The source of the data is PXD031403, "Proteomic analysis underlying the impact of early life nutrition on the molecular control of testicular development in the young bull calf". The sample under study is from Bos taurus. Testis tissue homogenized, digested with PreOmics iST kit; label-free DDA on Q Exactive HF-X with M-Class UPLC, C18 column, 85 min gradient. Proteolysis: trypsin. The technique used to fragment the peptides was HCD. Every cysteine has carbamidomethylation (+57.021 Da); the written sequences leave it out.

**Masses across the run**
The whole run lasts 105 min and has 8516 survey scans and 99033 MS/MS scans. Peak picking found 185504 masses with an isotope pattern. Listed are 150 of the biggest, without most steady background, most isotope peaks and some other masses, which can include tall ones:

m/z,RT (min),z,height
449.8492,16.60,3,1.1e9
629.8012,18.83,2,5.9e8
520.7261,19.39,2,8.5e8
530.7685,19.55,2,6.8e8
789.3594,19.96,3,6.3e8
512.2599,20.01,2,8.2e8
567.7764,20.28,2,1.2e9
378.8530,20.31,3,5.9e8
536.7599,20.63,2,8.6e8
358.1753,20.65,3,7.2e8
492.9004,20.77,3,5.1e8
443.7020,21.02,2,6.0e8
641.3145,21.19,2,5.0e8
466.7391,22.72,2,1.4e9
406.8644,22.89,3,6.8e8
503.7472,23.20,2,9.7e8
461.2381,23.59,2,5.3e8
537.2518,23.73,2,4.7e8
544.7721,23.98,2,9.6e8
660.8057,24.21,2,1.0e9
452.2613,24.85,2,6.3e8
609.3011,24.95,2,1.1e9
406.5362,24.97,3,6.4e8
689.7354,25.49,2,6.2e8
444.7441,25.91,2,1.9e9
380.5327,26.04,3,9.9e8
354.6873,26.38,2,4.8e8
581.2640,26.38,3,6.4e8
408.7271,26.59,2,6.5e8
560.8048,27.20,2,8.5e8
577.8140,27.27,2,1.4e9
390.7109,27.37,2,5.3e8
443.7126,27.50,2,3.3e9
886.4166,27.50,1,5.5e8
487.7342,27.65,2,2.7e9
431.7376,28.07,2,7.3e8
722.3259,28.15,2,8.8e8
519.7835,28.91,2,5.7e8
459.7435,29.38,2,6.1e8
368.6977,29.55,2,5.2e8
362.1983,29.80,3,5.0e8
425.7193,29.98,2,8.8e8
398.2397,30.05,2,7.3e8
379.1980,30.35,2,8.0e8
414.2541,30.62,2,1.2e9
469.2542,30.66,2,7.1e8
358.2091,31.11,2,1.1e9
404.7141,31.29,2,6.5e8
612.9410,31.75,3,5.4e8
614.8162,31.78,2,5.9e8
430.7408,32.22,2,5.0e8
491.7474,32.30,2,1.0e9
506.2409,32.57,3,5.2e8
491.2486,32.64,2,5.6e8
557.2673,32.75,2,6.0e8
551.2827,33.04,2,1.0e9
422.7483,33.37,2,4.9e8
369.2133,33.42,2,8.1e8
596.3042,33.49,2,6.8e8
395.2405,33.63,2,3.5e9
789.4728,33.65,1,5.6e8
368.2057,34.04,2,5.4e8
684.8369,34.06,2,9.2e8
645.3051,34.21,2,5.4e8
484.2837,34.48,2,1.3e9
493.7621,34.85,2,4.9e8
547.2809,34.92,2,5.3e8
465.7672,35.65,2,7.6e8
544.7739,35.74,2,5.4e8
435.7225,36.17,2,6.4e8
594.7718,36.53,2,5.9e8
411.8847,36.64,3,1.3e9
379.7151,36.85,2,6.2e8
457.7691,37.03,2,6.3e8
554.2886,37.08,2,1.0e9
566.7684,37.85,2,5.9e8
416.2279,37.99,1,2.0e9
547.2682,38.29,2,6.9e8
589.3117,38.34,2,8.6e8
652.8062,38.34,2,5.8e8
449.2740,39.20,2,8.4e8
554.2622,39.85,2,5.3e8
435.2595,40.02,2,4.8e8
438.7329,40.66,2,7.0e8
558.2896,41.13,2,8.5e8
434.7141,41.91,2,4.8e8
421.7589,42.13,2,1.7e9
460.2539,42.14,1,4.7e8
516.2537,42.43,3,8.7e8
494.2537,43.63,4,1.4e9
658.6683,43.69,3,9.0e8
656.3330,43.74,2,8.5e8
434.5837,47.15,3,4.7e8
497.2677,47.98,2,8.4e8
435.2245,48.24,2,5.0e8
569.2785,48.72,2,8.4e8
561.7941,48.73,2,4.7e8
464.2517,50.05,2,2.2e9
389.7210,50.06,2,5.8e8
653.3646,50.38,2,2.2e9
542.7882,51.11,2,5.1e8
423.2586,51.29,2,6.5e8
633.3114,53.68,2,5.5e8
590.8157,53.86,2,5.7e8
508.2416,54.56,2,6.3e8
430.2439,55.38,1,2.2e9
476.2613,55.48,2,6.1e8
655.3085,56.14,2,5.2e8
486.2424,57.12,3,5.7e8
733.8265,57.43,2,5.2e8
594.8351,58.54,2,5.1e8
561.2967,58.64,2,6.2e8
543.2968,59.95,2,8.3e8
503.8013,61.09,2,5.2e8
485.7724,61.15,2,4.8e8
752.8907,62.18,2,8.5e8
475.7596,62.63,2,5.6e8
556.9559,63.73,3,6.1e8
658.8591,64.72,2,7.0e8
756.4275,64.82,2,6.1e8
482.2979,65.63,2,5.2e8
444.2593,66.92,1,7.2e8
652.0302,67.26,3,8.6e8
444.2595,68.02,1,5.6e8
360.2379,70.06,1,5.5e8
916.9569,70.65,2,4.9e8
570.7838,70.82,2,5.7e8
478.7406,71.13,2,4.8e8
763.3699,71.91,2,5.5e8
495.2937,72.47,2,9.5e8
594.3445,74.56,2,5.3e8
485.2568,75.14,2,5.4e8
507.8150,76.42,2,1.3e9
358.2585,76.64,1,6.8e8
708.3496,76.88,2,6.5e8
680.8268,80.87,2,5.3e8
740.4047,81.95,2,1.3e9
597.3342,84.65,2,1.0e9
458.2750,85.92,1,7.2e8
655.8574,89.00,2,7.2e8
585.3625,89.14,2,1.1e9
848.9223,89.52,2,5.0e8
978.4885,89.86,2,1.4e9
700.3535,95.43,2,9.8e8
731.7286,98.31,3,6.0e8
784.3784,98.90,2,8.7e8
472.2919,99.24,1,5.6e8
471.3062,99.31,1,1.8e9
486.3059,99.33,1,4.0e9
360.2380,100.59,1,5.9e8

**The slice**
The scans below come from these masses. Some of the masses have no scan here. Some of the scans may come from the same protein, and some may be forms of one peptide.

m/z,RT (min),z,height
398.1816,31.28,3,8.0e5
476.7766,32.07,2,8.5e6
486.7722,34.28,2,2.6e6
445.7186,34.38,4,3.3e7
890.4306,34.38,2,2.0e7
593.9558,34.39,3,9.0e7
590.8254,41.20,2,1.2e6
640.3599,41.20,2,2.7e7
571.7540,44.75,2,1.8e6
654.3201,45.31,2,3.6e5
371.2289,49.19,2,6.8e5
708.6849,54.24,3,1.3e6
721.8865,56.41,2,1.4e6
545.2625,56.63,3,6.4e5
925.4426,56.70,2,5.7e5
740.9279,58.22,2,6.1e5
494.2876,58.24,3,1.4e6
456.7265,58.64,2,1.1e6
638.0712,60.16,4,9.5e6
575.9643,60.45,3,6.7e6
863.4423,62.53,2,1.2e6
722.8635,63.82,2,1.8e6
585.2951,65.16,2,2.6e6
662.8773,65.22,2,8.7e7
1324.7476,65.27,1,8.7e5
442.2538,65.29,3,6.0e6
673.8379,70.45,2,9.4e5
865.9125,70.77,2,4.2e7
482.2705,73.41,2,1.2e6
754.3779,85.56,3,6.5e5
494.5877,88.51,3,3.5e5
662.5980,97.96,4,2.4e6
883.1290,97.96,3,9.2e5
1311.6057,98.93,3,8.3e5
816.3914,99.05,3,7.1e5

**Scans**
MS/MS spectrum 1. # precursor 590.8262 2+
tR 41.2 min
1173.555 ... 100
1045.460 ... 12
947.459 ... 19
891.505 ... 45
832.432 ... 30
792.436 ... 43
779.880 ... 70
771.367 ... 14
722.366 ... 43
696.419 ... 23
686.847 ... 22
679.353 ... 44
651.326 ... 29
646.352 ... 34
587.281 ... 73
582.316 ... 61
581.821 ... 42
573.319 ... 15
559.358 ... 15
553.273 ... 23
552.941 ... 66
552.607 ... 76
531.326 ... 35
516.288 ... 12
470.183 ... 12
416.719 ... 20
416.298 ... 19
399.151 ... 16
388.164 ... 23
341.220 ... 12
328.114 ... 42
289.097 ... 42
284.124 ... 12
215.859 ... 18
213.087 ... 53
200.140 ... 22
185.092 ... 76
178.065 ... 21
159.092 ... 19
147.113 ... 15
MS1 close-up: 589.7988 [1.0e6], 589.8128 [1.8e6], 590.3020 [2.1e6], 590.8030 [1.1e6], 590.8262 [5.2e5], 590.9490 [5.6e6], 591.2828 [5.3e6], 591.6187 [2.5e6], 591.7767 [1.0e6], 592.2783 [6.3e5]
Assignments:
559.358  y5
696.419  y6
581.821  precursor-H2O++
582.316  precursor-NH3++
Likeliest peptide: QEQVHTLLGR (60%)
Source protein: Cytoskeleton associated protein 4 (CKAP4, F1ME65), if the peptide is right

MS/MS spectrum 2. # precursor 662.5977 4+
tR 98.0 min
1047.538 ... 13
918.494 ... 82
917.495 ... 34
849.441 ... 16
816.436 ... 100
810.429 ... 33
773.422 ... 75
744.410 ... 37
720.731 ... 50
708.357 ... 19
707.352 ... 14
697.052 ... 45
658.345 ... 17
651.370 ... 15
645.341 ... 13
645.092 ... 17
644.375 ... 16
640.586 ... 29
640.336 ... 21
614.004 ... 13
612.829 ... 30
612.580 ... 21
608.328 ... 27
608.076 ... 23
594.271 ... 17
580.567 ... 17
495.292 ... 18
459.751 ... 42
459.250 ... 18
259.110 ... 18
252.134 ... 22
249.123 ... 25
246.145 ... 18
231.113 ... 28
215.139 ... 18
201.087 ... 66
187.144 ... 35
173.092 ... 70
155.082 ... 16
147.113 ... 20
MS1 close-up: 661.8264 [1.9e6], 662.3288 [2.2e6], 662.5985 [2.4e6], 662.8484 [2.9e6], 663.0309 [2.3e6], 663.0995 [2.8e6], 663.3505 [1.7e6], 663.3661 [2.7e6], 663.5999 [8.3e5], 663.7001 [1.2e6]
Assignments:
147.113  y1
495.292  y12+++
651.370  y16+++
697.052  y17+++
720.731  y18+++
744.410  y19+++
773.422  y20+++
612.580  y21++++
201.087  b2
708.357  b13-H2O++
173.092  a2
658.345  precursor-NH3++++
612.829  y21++++ isotope
Likeliest peptide: AEESAAHLPEEIRRLEEELGQLK (90%)
Source protein: Cytoskeleton associated protein 4 (CKAP4, F1ME65)

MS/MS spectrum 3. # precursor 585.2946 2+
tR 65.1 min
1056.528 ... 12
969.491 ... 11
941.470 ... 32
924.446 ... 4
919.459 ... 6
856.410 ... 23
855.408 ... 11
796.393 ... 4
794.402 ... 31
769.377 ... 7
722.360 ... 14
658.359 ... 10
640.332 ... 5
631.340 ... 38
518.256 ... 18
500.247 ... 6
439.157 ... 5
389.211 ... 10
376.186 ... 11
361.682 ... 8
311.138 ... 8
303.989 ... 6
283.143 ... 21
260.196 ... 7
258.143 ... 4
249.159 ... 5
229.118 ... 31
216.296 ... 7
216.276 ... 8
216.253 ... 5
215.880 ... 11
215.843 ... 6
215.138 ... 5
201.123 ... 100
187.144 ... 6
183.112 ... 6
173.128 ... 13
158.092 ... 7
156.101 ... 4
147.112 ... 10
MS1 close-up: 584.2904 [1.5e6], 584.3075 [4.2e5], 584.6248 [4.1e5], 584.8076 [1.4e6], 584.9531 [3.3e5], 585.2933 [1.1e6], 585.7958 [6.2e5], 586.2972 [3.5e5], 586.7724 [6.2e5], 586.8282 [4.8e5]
Assignments:
147.112  y1
389.211  y3
518.256  y4
631.340  y5
794.402  y6
941.470  y7
229.118  b2
376.186  b3
258.143  y2-NH3
500.247  y4-H2O
924.446  y7-NH3
201.123  a2
283.143  int FY-CO
311.138  int FY
Likeliest peptide: DIFYLENQK (99%)
Source protein: Phosphorylated adapter RNA export protein (PHAX, Q3MHI4)

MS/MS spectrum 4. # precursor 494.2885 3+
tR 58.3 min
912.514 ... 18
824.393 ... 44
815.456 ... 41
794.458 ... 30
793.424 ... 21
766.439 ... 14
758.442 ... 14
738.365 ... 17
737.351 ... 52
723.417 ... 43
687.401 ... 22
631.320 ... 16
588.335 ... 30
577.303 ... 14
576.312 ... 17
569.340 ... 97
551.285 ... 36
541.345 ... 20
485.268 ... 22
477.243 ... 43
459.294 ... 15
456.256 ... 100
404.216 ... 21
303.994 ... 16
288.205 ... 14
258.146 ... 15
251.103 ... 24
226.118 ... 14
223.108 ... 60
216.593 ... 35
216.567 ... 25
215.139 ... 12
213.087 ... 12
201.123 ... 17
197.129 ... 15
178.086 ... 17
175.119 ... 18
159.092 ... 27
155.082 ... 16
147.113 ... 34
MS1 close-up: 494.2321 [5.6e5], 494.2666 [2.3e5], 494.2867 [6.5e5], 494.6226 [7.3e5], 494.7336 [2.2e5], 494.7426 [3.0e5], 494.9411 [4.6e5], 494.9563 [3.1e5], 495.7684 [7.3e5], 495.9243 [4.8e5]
Assignments:
147.113  y1
459.294  y4
588.335  y5
687.401  y6
758.442  y7
815.456  y8
912.514  y9
456.256  b4
569.340  b5
723.417  b7
794.458  b8
258.146  y2-NH3
541.345  a5
155.082  int PG
226.118  int PGA
Likeliest peptide: RVAELPGAVEALQK (99%)
Source protein: Cytoskeleton associated protein 4 (CKAP4, F1ME65)

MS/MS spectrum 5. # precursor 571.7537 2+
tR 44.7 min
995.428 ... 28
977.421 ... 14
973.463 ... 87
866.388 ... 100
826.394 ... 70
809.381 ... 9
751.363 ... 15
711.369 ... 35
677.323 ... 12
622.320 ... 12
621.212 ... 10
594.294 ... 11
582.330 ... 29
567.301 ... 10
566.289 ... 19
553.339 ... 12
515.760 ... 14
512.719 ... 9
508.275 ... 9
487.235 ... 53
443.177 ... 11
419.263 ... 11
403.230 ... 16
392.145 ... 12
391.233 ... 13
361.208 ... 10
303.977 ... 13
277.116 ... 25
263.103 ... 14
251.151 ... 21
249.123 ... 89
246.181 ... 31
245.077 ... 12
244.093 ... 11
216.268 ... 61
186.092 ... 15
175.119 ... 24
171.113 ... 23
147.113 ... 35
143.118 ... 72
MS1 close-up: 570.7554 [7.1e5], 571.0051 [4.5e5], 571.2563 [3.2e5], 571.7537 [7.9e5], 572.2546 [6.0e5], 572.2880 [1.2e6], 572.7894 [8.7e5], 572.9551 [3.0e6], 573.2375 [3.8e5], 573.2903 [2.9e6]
Assignments:
147.113  y1
246.181  y2
361.208  y3
508.275  y4
622.320  y5
751.363  y6
866.388  y7
995.428  y8
277.116  b2
392.145  b3
977.421  y8-H2O
249.123  a2
Likeliest peptide: FEDENFDVK (99%)
Source protein: E3 SUMO-protein ligase RanBP2 (RANBP2, A0A3Q1LLS4)

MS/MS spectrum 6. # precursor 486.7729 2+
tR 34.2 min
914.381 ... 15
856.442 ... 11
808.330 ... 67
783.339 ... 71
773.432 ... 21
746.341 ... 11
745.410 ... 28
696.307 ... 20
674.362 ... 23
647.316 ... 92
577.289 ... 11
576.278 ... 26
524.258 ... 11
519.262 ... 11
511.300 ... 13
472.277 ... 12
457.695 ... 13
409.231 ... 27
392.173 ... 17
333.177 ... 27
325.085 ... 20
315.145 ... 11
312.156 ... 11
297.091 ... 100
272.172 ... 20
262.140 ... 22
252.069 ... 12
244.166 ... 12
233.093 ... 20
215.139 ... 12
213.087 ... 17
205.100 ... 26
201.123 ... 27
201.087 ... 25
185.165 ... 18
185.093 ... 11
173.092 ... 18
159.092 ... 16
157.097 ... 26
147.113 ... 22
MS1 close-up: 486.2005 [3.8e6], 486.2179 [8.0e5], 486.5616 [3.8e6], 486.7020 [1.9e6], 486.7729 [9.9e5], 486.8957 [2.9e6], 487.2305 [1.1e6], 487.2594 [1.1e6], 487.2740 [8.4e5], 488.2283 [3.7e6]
Assignments:
147.113  y1
745.410  y6
856.442  y7-NH3
696.307  b6-NH3
Likeliest peptide: VQDIEQLK (90%)
Source protein: PDS5 cohesin associated factor B (PDS5B, F1N7G8)
Likely also present: ETVITMSGDDHPR/3 at m/z 486.56, with y2 272.172, y3 409.231, y4 524.258, y7 783.339, y8 914.381

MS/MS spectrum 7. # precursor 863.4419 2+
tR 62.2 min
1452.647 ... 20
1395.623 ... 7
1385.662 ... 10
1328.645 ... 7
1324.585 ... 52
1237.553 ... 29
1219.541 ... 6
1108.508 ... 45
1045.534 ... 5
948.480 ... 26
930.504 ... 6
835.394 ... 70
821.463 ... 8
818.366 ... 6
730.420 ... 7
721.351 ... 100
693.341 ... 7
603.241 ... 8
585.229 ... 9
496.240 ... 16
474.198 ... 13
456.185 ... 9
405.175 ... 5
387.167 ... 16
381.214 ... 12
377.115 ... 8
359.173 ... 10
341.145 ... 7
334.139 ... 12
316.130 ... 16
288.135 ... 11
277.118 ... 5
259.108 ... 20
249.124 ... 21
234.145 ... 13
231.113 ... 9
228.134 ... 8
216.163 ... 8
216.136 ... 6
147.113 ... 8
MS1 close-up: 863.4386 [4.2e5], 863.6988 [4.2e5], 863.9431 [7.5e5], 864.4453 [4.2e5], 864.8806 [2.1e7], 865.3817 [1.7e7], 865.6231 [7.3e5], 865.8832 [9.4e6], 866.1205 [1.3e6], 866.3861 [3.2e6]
Assignments:
730.420  y8
930.504  y10
1045.534  y11
1328.645  y14
1385.662  y15
693.341  y15++
228.134  b3
Likeliest peptide: VAGLGPDADAEGGLAGTVR (90%)
Source protein: Cytoskeleton associated protein 4 (CKAP4, F1ME65)

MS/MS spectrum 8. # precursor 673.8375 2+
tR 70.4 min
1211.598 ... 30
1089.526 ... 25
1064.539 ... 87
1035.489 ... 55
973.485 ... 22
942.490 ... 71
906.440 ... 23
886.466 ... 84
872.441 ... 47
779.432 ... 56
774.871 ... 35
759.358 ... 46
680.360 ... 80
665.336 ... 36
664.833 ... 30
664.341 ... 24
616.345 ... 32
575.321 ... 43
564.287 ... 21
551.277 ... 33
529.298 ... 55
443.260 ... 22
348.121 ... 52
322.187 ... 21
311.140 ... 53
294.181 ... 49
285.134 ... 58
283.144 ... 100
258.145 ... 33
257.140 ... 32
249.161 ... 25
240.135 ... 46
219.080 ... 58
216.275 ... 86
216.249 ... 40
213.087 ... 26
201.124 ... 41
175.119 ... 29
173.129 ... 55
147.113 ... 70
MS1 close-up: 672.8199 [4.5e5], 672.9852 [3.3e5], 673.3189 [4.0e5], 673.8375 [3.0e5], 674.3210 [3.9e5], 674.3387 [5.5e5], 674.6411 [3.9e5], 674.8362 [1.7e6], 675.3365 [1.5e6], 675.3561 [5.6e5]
Assignments:
147.113  y1
575.321  y5
886.466  y8
219.080  b2
348.121  b3
664.833  precursor-H2O++
665.336  precursor-H2O++ isotope
Likeliest peptide: M[+15.9949]AELPVDPMLSK (85%)
Source protein: Pre-mRNA-splicing factor ATP-dependent RNA helicase DHX16 (DHX16, E1BF68)

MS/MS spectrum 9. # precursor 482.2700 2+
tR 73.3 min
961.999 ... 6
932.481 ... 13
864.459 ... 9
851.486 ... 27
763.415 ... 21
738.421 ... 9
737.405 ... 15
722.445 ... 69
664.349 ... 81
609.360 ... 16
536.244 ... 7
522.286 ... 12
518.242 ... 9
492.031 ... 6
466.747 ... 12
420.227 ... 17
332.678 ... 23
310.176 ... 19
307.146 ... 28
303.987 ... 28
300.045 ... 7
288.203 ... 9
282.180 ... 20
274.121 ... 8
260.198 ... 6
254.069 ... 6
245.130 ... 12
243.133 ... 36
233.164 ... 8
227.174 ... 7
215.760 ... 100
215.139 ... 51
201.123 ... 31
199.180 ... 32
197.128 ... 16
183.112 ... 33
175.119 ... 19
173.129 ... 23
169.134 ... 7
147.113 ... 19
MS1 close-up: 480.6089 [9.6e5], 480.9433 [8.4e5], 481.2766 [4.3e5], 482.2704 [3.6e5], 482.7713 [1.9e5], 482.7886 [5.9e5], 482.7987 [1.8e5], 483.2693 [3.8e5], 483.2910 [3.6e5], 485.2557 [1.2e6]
Assignments:
147.113  y1
307.146  y2
420.227  y3
664.349  y5
332.678  y5++
763.415  y6
864.459  y7
201.123  b2
183.112  b2-H2O
282.180  b3-H2O
173.129  a2
518.242  int PFLC
Likeliest peptide: VTVPFLCK (99%)
Source protein: E3 SUMO-protein ligase RanBP2 (RANBP2, A0A3Q1LLS4)

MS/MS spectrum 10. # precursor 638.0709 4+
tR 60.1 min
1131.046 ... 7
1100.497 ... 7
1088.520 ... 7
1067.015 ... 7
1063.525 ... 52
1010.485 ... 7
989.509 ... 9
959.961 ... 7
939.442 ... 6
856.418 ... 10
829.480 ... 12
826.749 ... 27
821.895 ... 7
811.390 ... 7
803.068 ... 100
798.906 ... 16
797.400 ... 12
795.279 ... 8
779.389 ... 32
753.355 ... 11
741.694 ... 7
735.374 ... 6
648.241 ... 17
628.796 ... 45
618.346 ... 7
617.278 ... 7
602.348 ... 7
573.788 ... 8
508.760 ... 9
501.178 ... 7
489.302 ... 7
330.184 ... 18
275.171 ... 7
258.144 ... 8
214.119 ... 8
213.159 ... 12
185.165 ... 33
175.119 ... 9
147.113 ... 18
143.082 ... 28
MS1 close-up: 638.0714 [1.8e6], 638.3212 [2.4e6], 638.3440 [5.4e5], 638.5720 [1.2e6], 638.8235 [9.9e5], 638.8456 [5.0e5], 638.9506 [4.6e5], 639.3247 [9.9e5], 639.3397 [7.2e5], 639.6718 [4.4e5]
Assignments:
147.113  y1
275.171  y2
489.302  y4
618.346  y5
798.906  y14++
856.418  y15++
741.694  y19+++
779.389  y20+++
803.068  y21+++
826.749  y22+++
143.082  b2
214.119  b3
1010.485  b10
258.144  y2-NH3
1063.525  b11-H2O
Likeliest peptide: AAALRPEEDGAFRP[+15.9949]SEAFETLQK (65%)
Source protein: Cytoskeleton associated protein 4 (CKAP4, F1ME65), if the peptide is right

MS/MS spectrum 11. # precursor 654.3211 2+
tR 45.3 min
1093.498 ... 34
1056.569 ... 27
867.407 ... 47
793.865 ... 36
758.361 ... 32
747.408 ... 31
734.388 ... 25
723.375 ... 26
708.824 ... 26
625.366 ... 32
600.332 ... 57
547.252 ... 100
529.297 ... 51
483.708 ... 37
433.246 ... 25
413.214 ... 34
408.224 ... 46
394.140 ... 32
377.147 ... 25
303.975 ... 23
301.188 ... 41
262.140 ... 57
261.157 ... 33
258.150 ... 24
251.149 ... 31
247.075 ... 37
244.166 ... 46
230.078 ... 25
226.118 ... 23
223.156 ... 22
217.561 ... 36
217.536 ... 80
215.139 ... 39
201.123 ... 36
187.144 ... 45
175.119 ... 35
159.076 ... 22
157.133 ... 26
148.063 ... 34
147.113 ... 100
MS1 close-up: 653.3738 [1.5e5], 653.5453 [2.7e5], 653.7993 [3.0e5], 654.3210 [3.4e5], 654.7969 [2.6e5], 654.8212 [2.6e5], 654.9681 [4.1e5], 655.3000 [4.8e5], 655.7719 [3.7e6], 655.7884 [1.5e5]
Assignments:
147.113  y1
734.388  y6
1093.498  y9
547.252  y9++
215.139  b2
187.144  a2
Likeliest peptide: ITPDM[+15.9949]TLQNMK (90%)
Source protein: E3 SUMO-protein ligase RanBP2 (RANBP2, A0A3Q1LLS4)

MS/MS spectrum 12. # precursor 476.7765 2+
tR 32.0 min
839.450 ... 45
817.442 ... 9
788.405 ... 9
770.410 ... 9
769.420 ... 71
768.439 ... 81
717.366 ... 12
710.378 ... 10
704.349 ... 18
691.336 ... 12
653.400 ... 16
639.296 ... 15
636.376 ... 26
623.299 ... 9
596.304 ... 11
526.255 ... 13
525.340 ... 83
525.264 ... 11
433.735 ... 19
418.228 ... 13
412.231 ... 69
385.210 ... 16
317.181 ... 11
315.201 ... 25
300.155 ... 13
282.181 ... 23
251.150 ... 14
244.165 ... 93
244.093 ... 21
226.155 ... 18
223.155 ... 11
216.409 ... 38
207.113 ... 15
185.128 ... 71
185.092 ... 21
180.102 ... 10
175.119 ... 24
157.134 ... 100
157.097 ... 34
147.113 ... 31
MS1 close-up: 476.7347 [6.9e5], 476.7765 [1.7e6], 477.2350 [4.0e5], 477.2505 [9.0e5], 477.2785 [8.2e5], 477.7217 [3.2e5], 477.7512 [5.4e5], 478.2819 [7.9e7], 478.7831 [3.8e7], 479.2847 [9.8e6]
Assignments:
147.113  y1
244.165  y2
315.201  y3
525.340  y5
653.400  y6
839.450  y8
185.128  b2
300.155  b3
525.264  b5
226.155  y2-H2O
636.376  y6-NH3
157.134  a2
244.093  int DQ
282.181  int PLA
Likeliest peptide: LADQPLAPK (99%)
Source protein: Ubiquitin-like protein 7 (UBL7, Q2KIS3)

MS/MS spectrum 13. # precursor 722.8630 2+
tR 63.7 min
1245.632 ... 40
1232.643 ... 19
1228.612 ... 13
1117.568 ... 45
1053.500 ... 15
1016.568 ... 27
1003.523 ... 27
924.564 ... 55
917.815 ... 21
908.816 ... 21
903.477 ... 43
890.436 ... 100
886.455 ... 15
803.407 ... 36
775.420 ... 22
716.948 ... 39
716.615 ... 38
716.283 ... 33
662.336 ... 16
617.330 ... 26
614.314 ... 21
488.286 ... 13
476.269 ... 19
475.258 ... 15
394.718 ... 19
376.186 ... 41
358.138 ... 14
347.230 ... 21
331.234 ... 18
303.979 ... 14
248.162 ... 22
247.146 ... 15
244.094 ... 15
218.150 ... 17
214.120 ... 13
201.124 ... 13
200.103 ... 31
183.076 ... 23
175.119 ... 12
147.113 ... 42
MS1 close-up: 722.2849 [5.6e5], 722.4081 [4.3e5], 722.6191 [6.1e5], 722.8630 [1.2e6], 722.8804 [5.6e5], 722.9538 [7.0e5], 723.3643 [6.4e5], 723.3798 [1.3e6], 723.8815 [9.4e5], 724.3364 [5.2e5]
Assignments:
175.119  y1
488.286  y4
617.330  y5
803.407  y6
890.436  y7
1003.523  y8
1117.568  y9
1245.632  y10
200.103  b2
1228.612  y10-NH3
614.314  y10-H2O++
183.076  b2-NH3
Likeliest peptide: AQQNLSWEEIAR (99%)
Source protein: 2-methoxy-6-polyprenyl-1,4-benzoquinol methylase, mitochondrial (COQ5, Q0P5A2)
Likely also present: VNDTIQIDLETGK/2 at m/z 723.38, with y1 147.113, b2 214.120, y6 662.336, y7 775.420, y8 903.477, y9 1016.568, y11 1232.643

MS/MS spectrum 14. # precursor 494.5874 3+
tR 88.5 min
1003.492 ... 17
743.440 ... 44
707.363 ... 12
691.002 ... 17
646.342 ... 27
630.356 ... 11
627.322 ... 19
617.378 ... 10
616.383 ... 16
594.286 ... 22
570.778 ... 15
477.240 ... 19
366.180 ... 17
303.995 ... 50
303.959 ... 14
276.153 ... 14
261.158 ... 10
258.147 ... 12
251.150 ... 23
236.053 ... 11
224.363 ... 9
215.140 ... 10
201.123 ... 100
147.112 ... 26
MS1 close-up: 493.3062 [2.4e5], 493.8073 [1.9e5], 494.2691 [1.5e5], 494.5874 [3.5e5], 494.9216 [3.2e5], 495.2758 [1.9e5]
Assignments:
147.112  y1
276.153  y2
646.342  y5
1003.492  y8
570.778  y9++
627.322  y10++
594.286  b5
707.363  b6
258.147  y2-H2O
201.123  a2
251.150  int LH
Likeliest peptide: DILHDLEEIQEK (99%)
Source protein: E3 ubiquitin-protein ligase RNF135 (RNF135, F1MGD1)

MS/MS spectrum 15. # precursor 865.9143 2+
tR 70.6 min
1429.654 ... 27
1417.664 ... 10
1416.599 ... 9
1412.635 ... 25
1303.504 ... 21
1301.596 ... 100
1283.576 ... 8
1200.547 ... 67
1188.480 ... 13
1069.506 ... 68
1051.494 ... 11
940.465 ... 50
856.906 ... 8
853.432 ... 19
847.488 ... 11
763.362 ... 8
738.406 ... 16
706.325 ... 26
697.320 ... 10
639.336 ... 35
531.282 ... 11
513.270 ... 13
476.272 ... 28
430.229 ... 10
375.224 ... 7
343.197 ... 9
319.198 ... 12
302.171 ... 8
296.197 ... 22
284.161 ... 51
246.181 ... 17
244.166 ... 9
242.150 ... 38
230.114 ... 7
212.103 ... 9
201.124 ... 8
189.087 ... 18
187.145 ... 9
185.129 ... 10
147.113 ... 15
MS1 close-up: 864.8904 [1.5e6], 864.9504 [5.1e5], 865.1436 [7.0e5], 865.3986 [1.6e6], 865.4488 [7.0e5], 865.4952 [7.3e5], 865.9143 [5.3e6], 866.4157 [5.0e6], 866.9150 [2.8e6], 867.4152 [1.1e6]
Assignments:
147.113  y1
246.181  y2
375.224  y3
476.272  y4
639.336  y5
738.406  y6
853.432  y7
940.465  y8
1069.506  y9
1200.547  y10
1301.596  y11
1429.654  y12
189.087  b2
302.171  b3
430.229  b4
531.282  b5
1051.494  y9-H2O
1283.576  y11-H2O
1412.635  y12-NH3
706.325  y12-H2O++
763.362  y13-NH3++
284.161  b3-H2O
513.270  b5-H2O
856.906  precursor-H2O++
212.103  int QT-H2O
230.114  int QT
242.150  int IQ
343.197  int TIQ
Likeliest peptide: STIQTMESDVYTEVK (99%)
Source protein: Cytoskeleton associated protein 4 (CKAP4, F1ME65)

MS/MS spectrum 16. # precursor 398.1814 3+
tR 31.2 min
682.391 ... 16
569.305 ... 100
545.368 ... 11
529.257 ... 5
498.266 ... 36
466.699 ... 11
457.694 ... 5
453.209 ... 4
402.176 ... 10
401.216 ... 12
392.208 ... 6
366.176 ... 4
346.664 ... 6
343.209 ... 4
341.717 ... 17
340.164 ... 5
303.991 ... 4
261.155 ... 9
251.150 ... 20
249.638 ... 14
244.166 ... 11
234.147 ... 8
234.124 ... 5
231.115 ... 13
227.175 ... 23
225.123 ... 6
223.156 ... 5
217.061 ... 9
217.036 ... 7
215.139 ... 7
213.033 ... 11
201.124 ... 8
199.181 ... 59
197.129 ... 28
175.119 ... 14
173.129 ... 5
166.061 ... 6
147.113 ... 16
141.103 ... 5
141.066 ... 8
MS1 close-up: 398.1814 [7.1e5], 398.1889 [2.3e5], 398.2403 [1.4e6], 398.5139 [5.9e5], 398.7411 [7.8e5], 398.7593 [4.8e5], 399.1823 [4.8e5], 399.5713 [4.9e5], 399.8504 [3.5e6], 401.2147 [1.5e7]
Assignments:
147.113  y1
261.155  y3
529.257  y5
346.664  y6++
466.699  b7++
402.176  y7-H2O++
225.123  b2-H2O
457.694  b7-H2O++
215.139  a2
Likeliest peptide: ELEEYMHGGK (90%)
Source protein: Phosphorylated adapter RNA export protein (PHAX, Q3MHI4)

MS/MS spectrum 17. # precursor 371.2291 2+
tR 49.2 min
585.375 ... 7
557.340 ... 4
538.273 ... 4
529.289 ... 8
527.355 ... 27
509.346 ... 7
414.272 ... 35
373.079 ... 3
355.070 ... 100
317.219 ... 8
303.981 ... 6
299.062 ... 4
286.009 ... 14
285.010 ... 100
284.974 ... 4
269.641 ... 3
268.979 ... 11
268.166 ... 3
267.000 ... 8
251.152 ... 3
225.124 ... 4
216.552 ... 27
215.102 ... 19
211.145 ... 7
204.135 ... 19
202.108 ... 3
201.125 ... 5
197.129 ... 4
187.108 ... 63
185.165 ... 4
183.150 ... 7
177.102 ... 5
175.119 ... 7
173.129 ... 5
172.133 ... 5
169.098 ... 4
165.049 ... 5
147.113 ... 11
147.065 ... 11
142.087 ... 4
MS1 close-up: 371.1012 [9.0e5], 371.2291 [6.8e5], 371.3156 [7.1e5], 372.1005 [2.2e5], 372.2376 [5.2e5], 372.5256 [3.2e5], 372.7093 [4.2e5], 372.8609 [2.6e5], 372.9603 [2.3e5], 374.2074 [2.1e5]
Assignments:
147.113  y1
204.135  y2
317.219  y3
414.272  y4
527.355  y5
215.102  b2
187.108  a2
268.166  int PLG
Likeliest peptide: DVLPLGK (50%); else DVLIPGK (30%)
Source protein: Mini-chromosome maintenance complex-binding protein (MCMBP, A5PJM5), if the peptide is right

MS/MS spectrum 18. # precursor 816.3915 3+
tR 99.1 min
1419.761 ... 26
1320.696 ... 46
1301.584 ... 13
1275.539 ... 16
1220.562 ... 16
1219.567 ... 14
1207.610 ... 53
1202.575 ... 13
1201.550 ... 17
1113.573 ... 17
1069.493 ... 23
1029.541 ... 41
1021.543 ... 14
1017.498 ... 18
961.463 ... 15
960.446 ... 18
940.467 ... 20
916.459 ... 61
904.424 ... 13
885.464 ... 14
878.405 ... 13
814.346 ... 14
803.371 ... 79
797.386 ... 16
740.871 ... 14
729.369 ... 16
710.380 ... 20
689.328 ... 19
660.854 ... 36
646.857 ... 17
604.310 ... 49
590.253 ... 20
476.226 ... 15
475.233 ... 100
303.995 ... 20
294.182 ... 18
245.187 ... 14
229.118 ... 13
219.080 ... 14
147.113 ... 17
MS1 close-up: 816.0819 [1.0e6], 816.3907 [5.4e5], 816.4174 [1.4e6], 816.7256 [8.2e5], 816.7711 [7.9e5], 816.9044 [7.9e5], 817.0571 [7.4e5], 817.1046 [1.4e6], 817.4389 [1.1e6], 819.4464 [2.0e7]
Assignments:
147.113  y1
940.467  y8
1069.493  y9
1301.584  y11
803.371  b7
904.424  b8
1017.498  b9
689.328  b12++
219.080  a2
Likeliest peptide: DMEALRSTIQTMESDVYTEVK selected as M+1 (80%)
Source protein: Cytoskeleton associated protein 4 (CKAP4, F1ME65), if the peptide is right

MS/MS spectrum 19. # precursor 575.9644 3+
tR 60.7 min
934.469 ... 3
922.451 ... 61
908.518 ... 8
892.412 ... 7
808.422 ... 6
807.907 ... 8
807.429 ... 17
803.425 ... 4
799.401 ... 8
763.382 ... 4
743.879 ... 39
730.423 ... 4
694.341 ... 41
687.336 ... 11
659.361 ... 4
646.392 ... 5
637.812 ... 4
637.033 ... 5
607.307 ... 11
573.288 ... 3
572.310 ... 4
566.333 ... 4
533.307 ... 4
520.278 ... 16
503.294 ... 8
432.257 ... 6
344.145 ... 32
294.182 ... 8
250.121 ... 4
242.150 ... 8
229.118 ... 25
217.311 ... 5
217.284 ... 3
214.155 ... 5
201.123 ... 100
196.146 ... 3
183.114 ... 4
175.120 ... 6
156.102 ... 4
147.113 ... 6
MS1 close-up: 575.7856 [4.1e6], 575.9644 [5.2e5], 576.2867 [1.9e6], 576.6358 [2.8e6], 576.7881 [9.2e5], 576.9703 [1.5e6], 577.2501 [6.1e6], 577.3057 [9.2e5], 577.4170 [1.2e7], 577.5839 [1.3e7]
Assignments:
175.120  y1
432.257  y4
503.294  y5
730.423  y8
Likeliest peptide: VAGLGPDADAEGGLAGTVR (60%)
Source protein: Cytoskeleton associated protein 4 (CKAP4, F1ME65), if the peptide is right
Likely also present: DIDISSPEFK/2 at m/z 575.79, with y1 147.113, b2 229.118, y2 294.182, b3 344.145, y4 520.278, y5 607.307, y6 694.341, y7 807.429, y8 922.451

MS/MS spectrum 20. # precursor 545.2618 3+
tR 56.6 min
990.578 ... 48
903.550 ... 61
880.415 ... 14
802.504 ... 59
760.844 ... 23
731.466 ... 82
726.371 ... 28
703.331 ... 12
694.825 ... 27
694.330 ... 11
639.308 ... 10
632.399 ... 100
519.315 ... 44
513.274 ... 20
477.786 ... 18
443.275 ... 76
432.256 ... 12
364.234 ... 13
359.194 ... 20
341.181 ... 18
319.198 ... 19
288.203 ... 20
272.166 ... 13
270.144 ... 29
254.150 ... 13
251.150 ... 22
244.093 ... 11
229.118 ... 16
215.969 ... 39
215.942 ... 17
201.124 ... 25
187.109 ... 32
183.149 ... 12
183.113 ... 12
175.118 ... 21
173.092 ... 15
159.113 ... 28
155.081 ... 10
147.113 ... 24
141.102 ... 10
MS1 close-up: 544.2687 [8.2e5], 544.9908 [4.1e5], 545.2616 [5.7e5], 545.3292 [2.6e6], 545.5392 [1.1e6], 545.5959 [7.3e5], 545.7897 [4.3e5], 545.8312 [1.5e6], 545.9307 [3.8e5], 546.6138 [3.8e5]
Assignments:
147.113  y1
639.308  y10++
703.331  y11++
760.844  y12++
229.118  b2
694.330  y11-H2O++
694.825  y11-NH3++
201.124  a2
Likeliest peptide: LDQMDEDELERLK (90%)
Source protein: Thioredoxin domain-containing protein 9 (TXNDC9, O18883)
Likely also present: VSTAVLSITAK/2 at m/z 545.33, with b2 187.109, y3 319.198, b4 359.194, y5 519.315, y6 632.399, y7 731.466, y8 802.504, y9 903.550, y10 990.578

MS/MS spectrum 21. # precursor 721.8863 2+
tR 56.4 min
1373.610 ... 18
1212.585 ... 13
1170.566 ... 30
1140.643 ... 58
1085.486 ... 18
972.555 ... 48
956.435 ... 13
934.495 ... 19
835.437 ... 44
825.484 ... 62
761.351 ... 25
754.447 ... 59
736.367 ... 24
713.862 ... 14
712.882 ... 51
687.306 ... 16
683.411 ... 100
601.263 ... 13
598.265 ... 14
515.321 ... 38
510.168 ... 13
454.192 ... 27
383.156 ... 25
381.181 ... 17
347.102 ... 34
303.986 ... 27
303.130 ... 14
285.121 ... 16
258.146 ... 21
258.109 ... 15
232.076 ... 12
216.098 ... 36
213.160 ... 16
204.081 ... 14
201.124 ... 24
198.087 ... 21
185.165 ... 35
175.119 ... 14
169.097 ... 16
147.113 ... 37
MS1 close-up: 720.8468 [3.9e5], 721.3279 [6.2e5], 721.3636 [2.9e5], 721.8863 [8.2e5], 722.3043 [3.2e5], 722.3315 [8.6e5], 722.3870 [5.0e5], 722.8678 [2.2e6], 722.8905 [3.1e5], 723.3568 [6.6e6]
Assignments:
147.113  y1
515.321  y5
683.411  y7
754.447  y8
825.484  y9
972.555  y10
1140.643  y12
216.098  b2
303.130  b3
198.087  b2-H2O
285.121  b3-H2O
383.156  b4-NH3
454.192  b5-NH3
601.263  b6-NH3
712.882  precursor-H2O++
169.097  int PA
201.124  int SL
Likeliest peptide: QSSPAFAAPAPASLK (99%)
Source protein: E3 SUMO-protein ligase RanBP2 (RANBP2, A0A3Q1LLS4)
Likely also present: CADYVVTGSWSAK/2 at m/z 722.33, with b2 232.076, b3 347.102, b4 510.168, y7 736.367, y8 835.437, y9 934.495, y11 1212.585

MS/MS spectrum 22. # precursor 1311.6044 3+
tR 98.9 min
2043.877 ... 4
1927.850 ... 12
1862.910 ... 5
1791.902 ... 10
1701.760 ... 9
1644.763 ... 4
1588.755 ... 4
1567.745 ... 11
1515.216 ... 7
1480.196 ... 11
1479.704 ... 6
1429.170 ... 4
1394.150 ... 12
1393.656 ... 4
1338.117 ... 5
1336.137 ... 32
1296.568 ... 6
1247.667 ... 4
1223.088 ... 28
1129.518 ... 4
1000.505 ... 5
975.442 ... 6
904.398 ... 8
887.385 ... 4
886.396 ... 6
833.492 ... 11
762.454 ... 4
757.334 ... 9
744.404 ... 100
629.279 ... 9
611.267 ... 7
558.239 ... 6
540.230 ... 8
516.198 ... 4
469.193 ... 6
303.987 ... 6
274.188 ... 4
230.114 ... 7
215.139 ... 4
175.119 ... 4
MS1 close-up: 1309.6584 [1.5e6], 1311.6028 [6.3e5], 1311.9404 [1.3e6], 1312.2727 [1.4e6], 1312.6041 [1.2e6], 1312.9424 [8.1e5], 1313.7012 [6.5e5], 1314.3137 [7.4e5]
Assignments:
175.119  y1
274.188  y2
744.404  y6
1296.568  y10
1223.088  y20++
1336.137  y22++
1393.656  y23++
1429.170  y24++
1479.704  y25++
1515.216  y26++
1588.755  y27++
558.239  b5
629.279  b6
757.334  b7
904.398  b8
975.442  b9
469.193  b4-H2O
540.230  b5-H2O
611.267  b6-H2O
886.396  b8-H2O
887.385  b8-NH3
1129.518  b11-H2O
215.139  a2
1394.150  y23++ isotope
1480.196  y25++ isotope
Likeliest peptide: EIEDAAQFATADPEPPLEELGYHIYCNDPPFEVR (90%)
Source protein: Pyruvate dehydrogenase E1 component subunit alpha, somatic form, mitochondrial (PDHA1, A7MB35)

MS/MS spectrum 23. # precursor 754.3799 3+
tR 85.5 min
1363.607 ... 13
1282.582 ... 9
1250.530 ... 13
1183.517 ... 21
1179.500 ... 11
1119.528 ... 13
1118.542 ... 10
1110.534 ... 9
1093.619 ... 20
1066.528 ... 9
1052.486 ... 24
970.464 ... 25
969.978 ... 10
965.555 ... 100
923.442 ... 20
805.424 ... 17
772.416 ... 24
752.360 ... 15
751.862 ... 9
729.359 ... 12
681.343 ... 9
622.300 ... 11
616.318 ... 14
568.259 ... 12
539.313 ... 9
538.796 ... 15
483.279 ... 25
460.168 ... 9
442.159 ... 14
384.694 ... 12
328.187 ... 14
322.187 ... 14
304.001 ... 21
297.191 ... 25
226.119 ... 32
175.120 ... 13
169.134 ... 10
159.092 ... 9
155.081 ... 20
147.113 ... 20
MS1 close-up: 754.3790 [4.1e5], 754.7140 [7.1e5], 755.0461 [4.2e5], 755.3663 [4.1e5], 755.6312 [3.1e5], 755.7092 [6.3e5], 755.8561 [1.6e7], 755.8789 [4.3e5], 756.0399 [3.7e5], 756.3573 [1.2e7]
Assignments:
175.120  y1
965.555  y9
483.279  y9++
1093.619  y10
460.168  b4
538.796  y10-NH3++
442.159  b4-H2O
Likeliest peptide: DDQTLDFYGIQPGSTVHVLR (60%)
Source protein: Ubiquitin-like protein 7 (UBL7, Q2KIS3), if the peptide is right

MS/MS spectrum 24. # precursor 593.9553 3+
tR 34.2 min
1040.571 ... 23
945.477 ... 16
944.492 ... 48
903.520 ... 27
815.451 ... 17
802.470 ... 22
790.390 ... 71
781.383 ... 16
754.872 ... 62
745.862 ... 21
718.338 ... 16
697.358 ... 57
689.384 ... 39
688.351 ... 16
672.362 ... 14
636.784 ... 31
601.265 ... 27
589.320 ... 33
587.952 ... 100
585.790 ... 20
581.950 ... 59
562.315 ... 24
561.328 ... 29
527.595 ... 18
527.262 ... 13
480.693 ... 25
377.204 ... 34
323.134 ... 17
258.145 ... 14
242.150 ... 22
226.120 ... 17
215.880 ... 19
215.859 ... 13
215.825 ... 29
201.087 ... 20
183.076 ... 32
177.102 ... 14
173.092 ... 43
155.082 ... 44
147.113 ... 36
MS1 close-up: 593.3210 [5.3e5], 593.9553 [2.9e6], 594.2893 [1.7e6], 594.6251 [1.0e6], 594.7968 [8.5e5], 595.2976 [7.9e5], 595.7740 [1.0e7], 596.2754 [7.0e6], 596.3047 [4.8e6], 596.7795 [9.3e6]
Assignments:
147.113  y1
377.204  y3
561.328  y5
689.384  y6
802.470  y7
903.520  y8
1040.571  y9
589.320  y10++
697.358  y12++
754.872  y13++
790.390  y14++
527.262  y14+++
201.087  b2
258.145  y2-H2O
672.362  y6-NH3
688.351  y12-H2O++
745.862  y13-H2O++
781.383  y14-H2O++
183.076  b2-H2O
480.693  b9-H2O++
601.265  b11-H2O++
636.784  b12-H2O++
173.092  a2
587.952  precursor-H2O+++
242.150  int LQ
527.595  y14+++ isotope
Likeliest peptide: EAADSEHHTLQALTEK (99%)
Source protein: Cytoskeleton associated protein 4 (CKAP4, F1ME65)

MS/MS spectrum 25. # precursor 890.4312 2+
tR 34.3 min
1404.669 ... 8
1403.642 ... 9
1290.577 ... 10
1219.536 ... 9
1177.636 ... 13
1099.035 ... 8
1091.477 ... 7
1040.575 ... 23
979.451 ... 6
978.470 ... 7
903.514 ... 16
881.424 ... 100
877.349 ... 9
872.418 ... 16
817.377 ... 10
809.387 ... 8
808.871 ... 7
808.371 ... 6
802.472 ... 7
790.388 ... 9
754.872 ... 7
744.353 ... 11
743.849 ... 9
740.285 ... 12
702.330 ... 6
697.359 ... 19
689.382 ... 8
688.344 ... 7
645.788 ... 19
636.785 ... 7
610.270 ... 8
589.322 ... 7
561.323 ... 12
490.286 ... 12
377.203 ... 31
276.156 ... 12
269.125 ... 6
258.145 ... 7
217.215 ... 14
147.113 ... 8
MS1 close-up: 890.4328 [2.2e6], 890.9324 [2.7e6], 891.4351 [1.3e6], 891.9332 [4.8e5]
Same neutral mass as scan 24, at another charge and at about the same time. Shared peaks include that scan's y6, y7, y8, y9, y10++, y12++, y13++ and y14++.
Assignments:
147.113  y1
276.156  y2
377.203  y3
490.286  y4
561.323  y5
689.382  y6
802.472  y7
903.514  y8
1040.575  y9
1177.636  y10
589.322  y10++
697.359  y12++
754.872  y13++
790.388  y14++
740.285  b7
877.349  b8
1091.477  b10
1219.536  b11
610.270  b11++
1290.577  b12
645.788  b12++
1403.642  b13
702.330  b13++
817.377  b15++
258.145  y2-H2O
636.785  b12-H2O++
743.849  b14-H2O++
808.371  b15-H2O++
808.871  b15-NH3++
881.424  precursor-H2O++
744.353  b14-H2O++ isotope
Likeliest peptide: EAADSEHHTLQALTEK (99%)
Source protein: Cytoskeleton associated protein 4 (CKAP4, F1ME65)

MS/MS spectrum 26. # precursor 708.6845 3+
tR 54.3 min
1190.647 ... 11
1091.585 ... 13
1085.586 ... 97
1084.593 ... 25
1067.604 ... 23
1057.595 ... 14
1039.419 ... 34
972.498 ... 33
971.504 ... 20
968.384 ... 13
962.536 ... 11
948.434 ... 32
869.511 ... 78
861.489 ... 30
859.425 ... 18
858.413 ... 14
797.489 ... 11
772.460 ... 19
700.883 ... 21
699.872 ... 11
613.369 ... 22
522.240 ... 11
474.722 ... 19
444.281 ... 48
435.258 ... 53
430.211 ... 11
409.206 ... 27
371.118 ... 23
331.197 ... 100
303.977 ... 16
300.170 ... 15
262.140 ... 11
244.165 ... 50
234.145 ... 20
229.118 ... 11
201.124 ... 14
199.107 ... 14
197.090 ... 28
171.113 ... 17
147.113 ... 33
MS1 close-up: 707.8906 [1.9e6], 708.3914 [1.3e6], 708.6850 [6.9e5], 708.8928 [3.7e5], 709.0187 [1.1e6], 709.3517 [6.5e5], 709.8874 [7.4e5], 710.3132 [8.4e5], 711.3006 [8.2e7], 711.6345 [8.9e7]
Assignments:
147.113  y1
234.145  y2
444.281  y4
772.460  y7
869.511  y8
435.258  y8++
1067.604  y10
371.118  b4-H2O
968.384  b9-H2O
1039.419  b10-H2O
Likeliest peptide: EGSDFGQHQAPTPSLQPLSK (90%)
Source protein: DUF4592 domain-containing protein (KIAA1210, A0AAA9TQM0)

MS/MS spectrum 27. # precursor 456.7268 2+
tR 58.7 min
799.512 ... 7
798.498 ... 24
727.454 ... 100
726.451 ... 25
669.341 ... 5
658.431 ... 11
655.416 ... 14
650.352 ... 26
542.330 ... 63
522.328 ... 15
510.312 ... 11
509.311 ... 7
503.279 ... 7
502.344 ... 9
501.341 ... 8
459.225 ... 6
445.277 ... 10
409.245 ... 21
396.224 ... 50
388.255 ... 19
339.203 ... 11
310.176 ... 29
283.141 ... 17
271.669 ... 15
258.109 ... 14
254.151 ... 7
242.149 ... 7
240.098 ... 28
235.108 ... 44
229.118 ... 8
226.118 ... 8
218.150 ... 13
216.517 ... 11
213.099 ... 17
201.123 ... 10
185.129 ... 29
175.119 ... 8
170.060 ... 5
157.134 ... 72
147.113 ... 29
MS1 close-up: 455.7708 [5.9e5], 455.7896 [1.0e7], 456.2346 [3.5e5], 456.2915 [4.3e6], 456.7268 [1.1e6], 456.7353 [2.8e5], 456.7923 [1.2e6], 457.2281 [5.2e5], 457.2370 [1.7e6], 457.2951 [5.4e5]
Assignments:
147.113  y1
503.279  y4
650.352  y5
235.108  a2
Likeliest peptide: DFFQEVK (60%); else FFDGDLAK (10%)
Source protein: a variant or close relative of Thioredoxin domain-containing protein 9 (TXNDC9, O18883), if the peptide is right

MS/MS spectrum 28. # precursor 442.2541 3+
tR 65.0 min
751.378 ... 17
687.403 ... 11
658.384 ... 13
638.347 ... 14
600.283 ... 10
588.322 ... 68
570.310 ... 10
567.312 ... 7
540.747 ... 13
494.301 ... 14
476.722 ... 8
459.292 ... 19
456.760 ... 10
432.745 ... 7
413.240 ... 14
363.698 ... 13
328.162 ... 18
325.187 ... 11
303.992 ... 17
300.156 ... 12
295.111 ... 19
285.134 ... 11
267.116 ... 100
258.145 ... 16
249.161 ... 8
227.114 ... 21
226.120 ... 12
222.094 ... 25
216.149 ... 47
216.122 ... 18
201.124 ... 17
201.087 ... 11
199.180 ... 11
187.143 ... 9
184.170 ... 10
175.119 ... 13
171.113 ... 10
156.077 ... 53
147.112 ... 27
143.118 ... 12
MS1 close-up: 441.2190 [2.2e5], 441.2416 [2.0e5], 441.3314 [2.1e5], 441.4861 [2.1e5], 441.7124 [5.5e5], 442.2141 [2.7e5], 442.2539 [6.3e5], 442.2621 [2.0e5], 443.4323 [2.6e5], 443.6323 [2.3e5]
Compared with scan 4, the neutral mass is about 156.10 Da lighter. The peaks in common include scan 4's y1, y4 and y6. Moved by the same mass: that scan's b4 to 300.156 (b3 here), b5 to 413.240 (b4 here), b7 to 567.312 (b6 here), b8 to 638.347 (b7 here).
Assignments:
147.112  y1
459.292  y4
687.403  y6
456.760  y9++
171.113  b2
300.156  b3
413.240  b4
567.312  b6
638.347  b7
258.145  y2-NH3
143.118  a2
226.120  int PGA
325.187  int PGAV
Likeliest peptide: VAELPGAVEALQK (99%)
Source protein: Cytoskeleton associated protein 4 (CKAP4, F1ME65)

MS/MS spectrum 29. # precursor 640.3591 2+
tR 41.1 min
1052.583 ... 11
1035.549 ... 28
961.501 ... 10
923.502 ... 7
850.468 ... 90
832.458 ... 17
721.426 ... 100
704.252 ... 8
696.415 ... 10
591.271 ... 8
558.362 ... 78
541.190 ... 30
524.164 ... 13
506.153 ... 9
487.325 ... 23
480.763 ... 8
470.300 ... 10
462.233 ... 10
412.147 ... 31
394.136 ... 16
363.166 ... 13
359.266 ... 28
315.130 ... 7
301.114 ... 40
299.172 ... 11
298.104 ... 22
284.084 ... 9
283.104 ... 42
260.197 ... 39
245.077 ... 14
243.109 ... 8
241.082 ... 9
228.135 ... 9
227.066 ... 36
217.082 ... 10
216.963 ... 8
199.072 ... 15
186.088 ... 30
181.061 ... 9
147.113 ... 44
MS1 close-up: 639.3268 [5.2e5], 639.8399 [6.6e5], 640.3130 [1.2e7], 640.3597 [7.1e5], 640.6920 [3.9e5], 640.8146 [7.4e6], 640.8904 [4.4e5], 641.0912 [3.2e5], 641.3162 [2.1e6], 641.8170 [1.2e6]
Assignments:
696.415  y6
1052.583  y9
228.135  b2
1035.549  y9-NH3
Likeliest peptide: VQEQVHTLLGR (55%)
Source protein: Cytoskeleton associated protein 4 (CKAP4, F1ME65), if the peptide is right
Likely also present: EDGQEYAQVIK/2 at m/z 640.31, with y1 147.113, b2 245.077, y2 260.197, y3 359.266, y4 487.325, y5 558.362, y6 721.426, y7 850.468

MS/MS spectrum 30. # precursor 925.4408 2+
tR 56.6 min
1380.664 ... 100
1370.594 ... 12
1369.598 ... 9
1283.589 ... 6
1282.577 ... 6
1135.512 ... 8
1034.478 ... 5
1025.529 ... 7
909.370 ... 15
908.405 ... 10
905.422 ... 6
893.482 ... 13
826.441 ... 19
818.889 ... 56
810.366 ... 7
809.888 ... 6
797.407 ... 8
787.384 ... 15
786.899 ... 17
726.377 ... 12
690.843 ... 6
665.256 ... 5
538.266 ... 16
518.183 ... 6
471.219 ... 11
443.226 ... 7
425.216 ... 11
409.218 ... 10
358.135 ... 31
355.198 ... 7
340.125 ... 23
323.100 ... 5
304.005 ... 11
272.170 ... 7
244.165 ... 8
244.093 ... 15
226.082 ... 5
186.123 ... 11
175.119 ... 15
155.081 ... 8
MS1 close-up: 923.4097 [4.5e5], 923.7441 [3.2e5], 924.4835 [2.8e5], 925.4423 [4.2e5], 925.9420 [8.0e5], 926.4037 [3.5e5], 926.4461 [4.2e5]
Assignments:
244.165  y2
905.422  y8
1135.512  y10
1282.577  y11
1369.598  y12
818.889  y15++
355.198  y3-NH3
809.888  y15-H2O++
810.366  y15-NH3++
186.123  a2
1283.589  y11 isotope
1370.594  y12 isotope
Likeliest peptide: NVPGISFTENM[+15.9949]GTNQPK (90%)
Source protein: E3 SUMO-protein ligase RanBP2 (RANBP2, A0A3Q1LLS4)

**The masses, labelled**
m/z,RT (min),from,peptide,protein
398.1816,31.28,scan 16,ELEEYMHGGK,PHAX
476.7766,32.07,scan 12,LADQPLAPK,UBL7
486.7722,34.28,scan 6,VQDIEQLK,PDS5B
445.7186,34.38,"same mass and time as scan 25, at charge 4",EAADSEHHTLQALTEK,CKAP4
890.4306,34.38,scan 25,EAADSEHHTLQALTEK,CKAP4
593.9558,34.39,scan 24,EAADSEHHTLQALTEK,CKAP4
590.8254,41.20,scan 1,QEQVHTLLGR (uncertain),"CKAP4, if the peptide is right"
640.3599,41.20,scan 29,VQEQVHTLLGR (uncertain),"CKAP4, if the peptide is right"
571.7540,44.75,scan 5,FEDENFDVK,RANBP2
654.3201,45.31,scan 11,ITPDM[+15.9949]TLQNMK,RANBP2
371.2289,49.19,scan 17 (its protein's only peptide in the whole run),DVLPLGK (uncertain),"MCMBP, if the peptide is right (rests on one peptide)"
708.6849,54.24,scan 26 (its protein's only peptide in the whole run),EGSDFGQHQAPTPSLQPLSK,DUF4592 domain-containing protein (A0AAA9TQM0) (rests on one peptide)
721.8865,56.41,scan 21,QSSPAFAAPAPASLK,RANBP2
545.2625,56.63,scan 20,LDQMDEDELERLK,TXNDC9
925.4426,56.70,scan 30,NVPGISFTENM[+15.9949]GTNQPK,RANBP2
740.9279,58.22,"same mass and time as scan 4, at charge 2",RVAELPGAVEALQK,CKAP4
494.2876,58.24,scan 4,RVAELPGAVEALQK,CKAP4
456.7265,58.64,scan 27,DFFQEVK (uncertain),"a variant or close relative of TXNDC9, if the peptide is right"
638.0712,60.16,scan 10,AAALRPEEDGAFRP[+15.9949]SEAFETLQK (uncertain),"CKAP4, if the peptide is right"
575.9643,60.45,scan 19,VAGLGPDADAEGGLAGTVR (uncertain),"CKAP4, if the peptide is right"
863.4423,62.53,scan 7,VAGLGPDADAEGGLAGTVR,CKAP4
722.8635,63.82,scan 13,AQQNLSWEEIAR,COQ5
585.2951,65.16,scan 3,DIFYLENQK,PHAX
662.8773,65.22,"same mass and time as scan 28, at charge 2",VAELPGAVEALQK,CKAP4
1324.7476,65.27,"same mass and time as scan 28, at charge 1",VAELPGAVEALQK,CKAP4
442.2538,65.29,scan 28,VAELPGAVEALQK,CKAP4
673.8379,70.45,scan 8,M[+15.9949]AELPVDPMLSK,DHX16
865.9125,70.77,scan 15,STIQTMESDVYTEVK,CKAP4
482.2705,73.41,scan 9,VTVPFLCK,RANBP2
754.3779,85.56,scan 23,DDQTLDFYGIQPGSTVHVLR (uncertain),"UBL7, if the peptide is right"
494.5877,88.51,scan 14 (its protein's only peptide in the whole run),DILHDLEEIQEK,RNF135 (rests on one peptide)
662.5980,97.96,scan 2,AEESAAHLPEEIRRLEEELGQLK,CKAP4
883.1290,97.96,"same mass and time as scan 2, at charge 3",AEESAAHLPEEIRRLEEELGQLK,CKAP4
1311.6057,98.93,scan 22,EIEDAAQFATADPEPPLEELGYHIYCNDPPFEVR,PDHA1
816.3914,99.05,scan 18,DMEALRSTIQTMESDVYTEVK selected as M+1 (uncertain),"CKAP4, if the peptide is right"

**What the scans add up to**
- Scans 2, 4, 7, 15, 24, 25 and 28: 6 peptides of Cytoskeleton associated protein 4 (CKAP4, F1ME65). These scans cover residues 302-316, 330-345, 349-371, 445-463 and 482-495 of its 589 residues. Scans 1, 10, 18, 19 and 29 may belong here too.
- Scans 3 and 16: 2 peptides of Phosphorylated adapter RNA export protein (PHAX, Q3MHI4). These scans cover residues 174-183 and 306-314 of its 394 residues.
- Scans 5, 9, 11, 21 and 30: 5 peptides of E3 SUMO-protein ligase RanBP2 (RANBP2, A0A3Q1LLS4). These scans cover residues 1183-1199, 1586-1600, 2283-2293, 2683-2690 and 3036-3044 of its 3117 residues.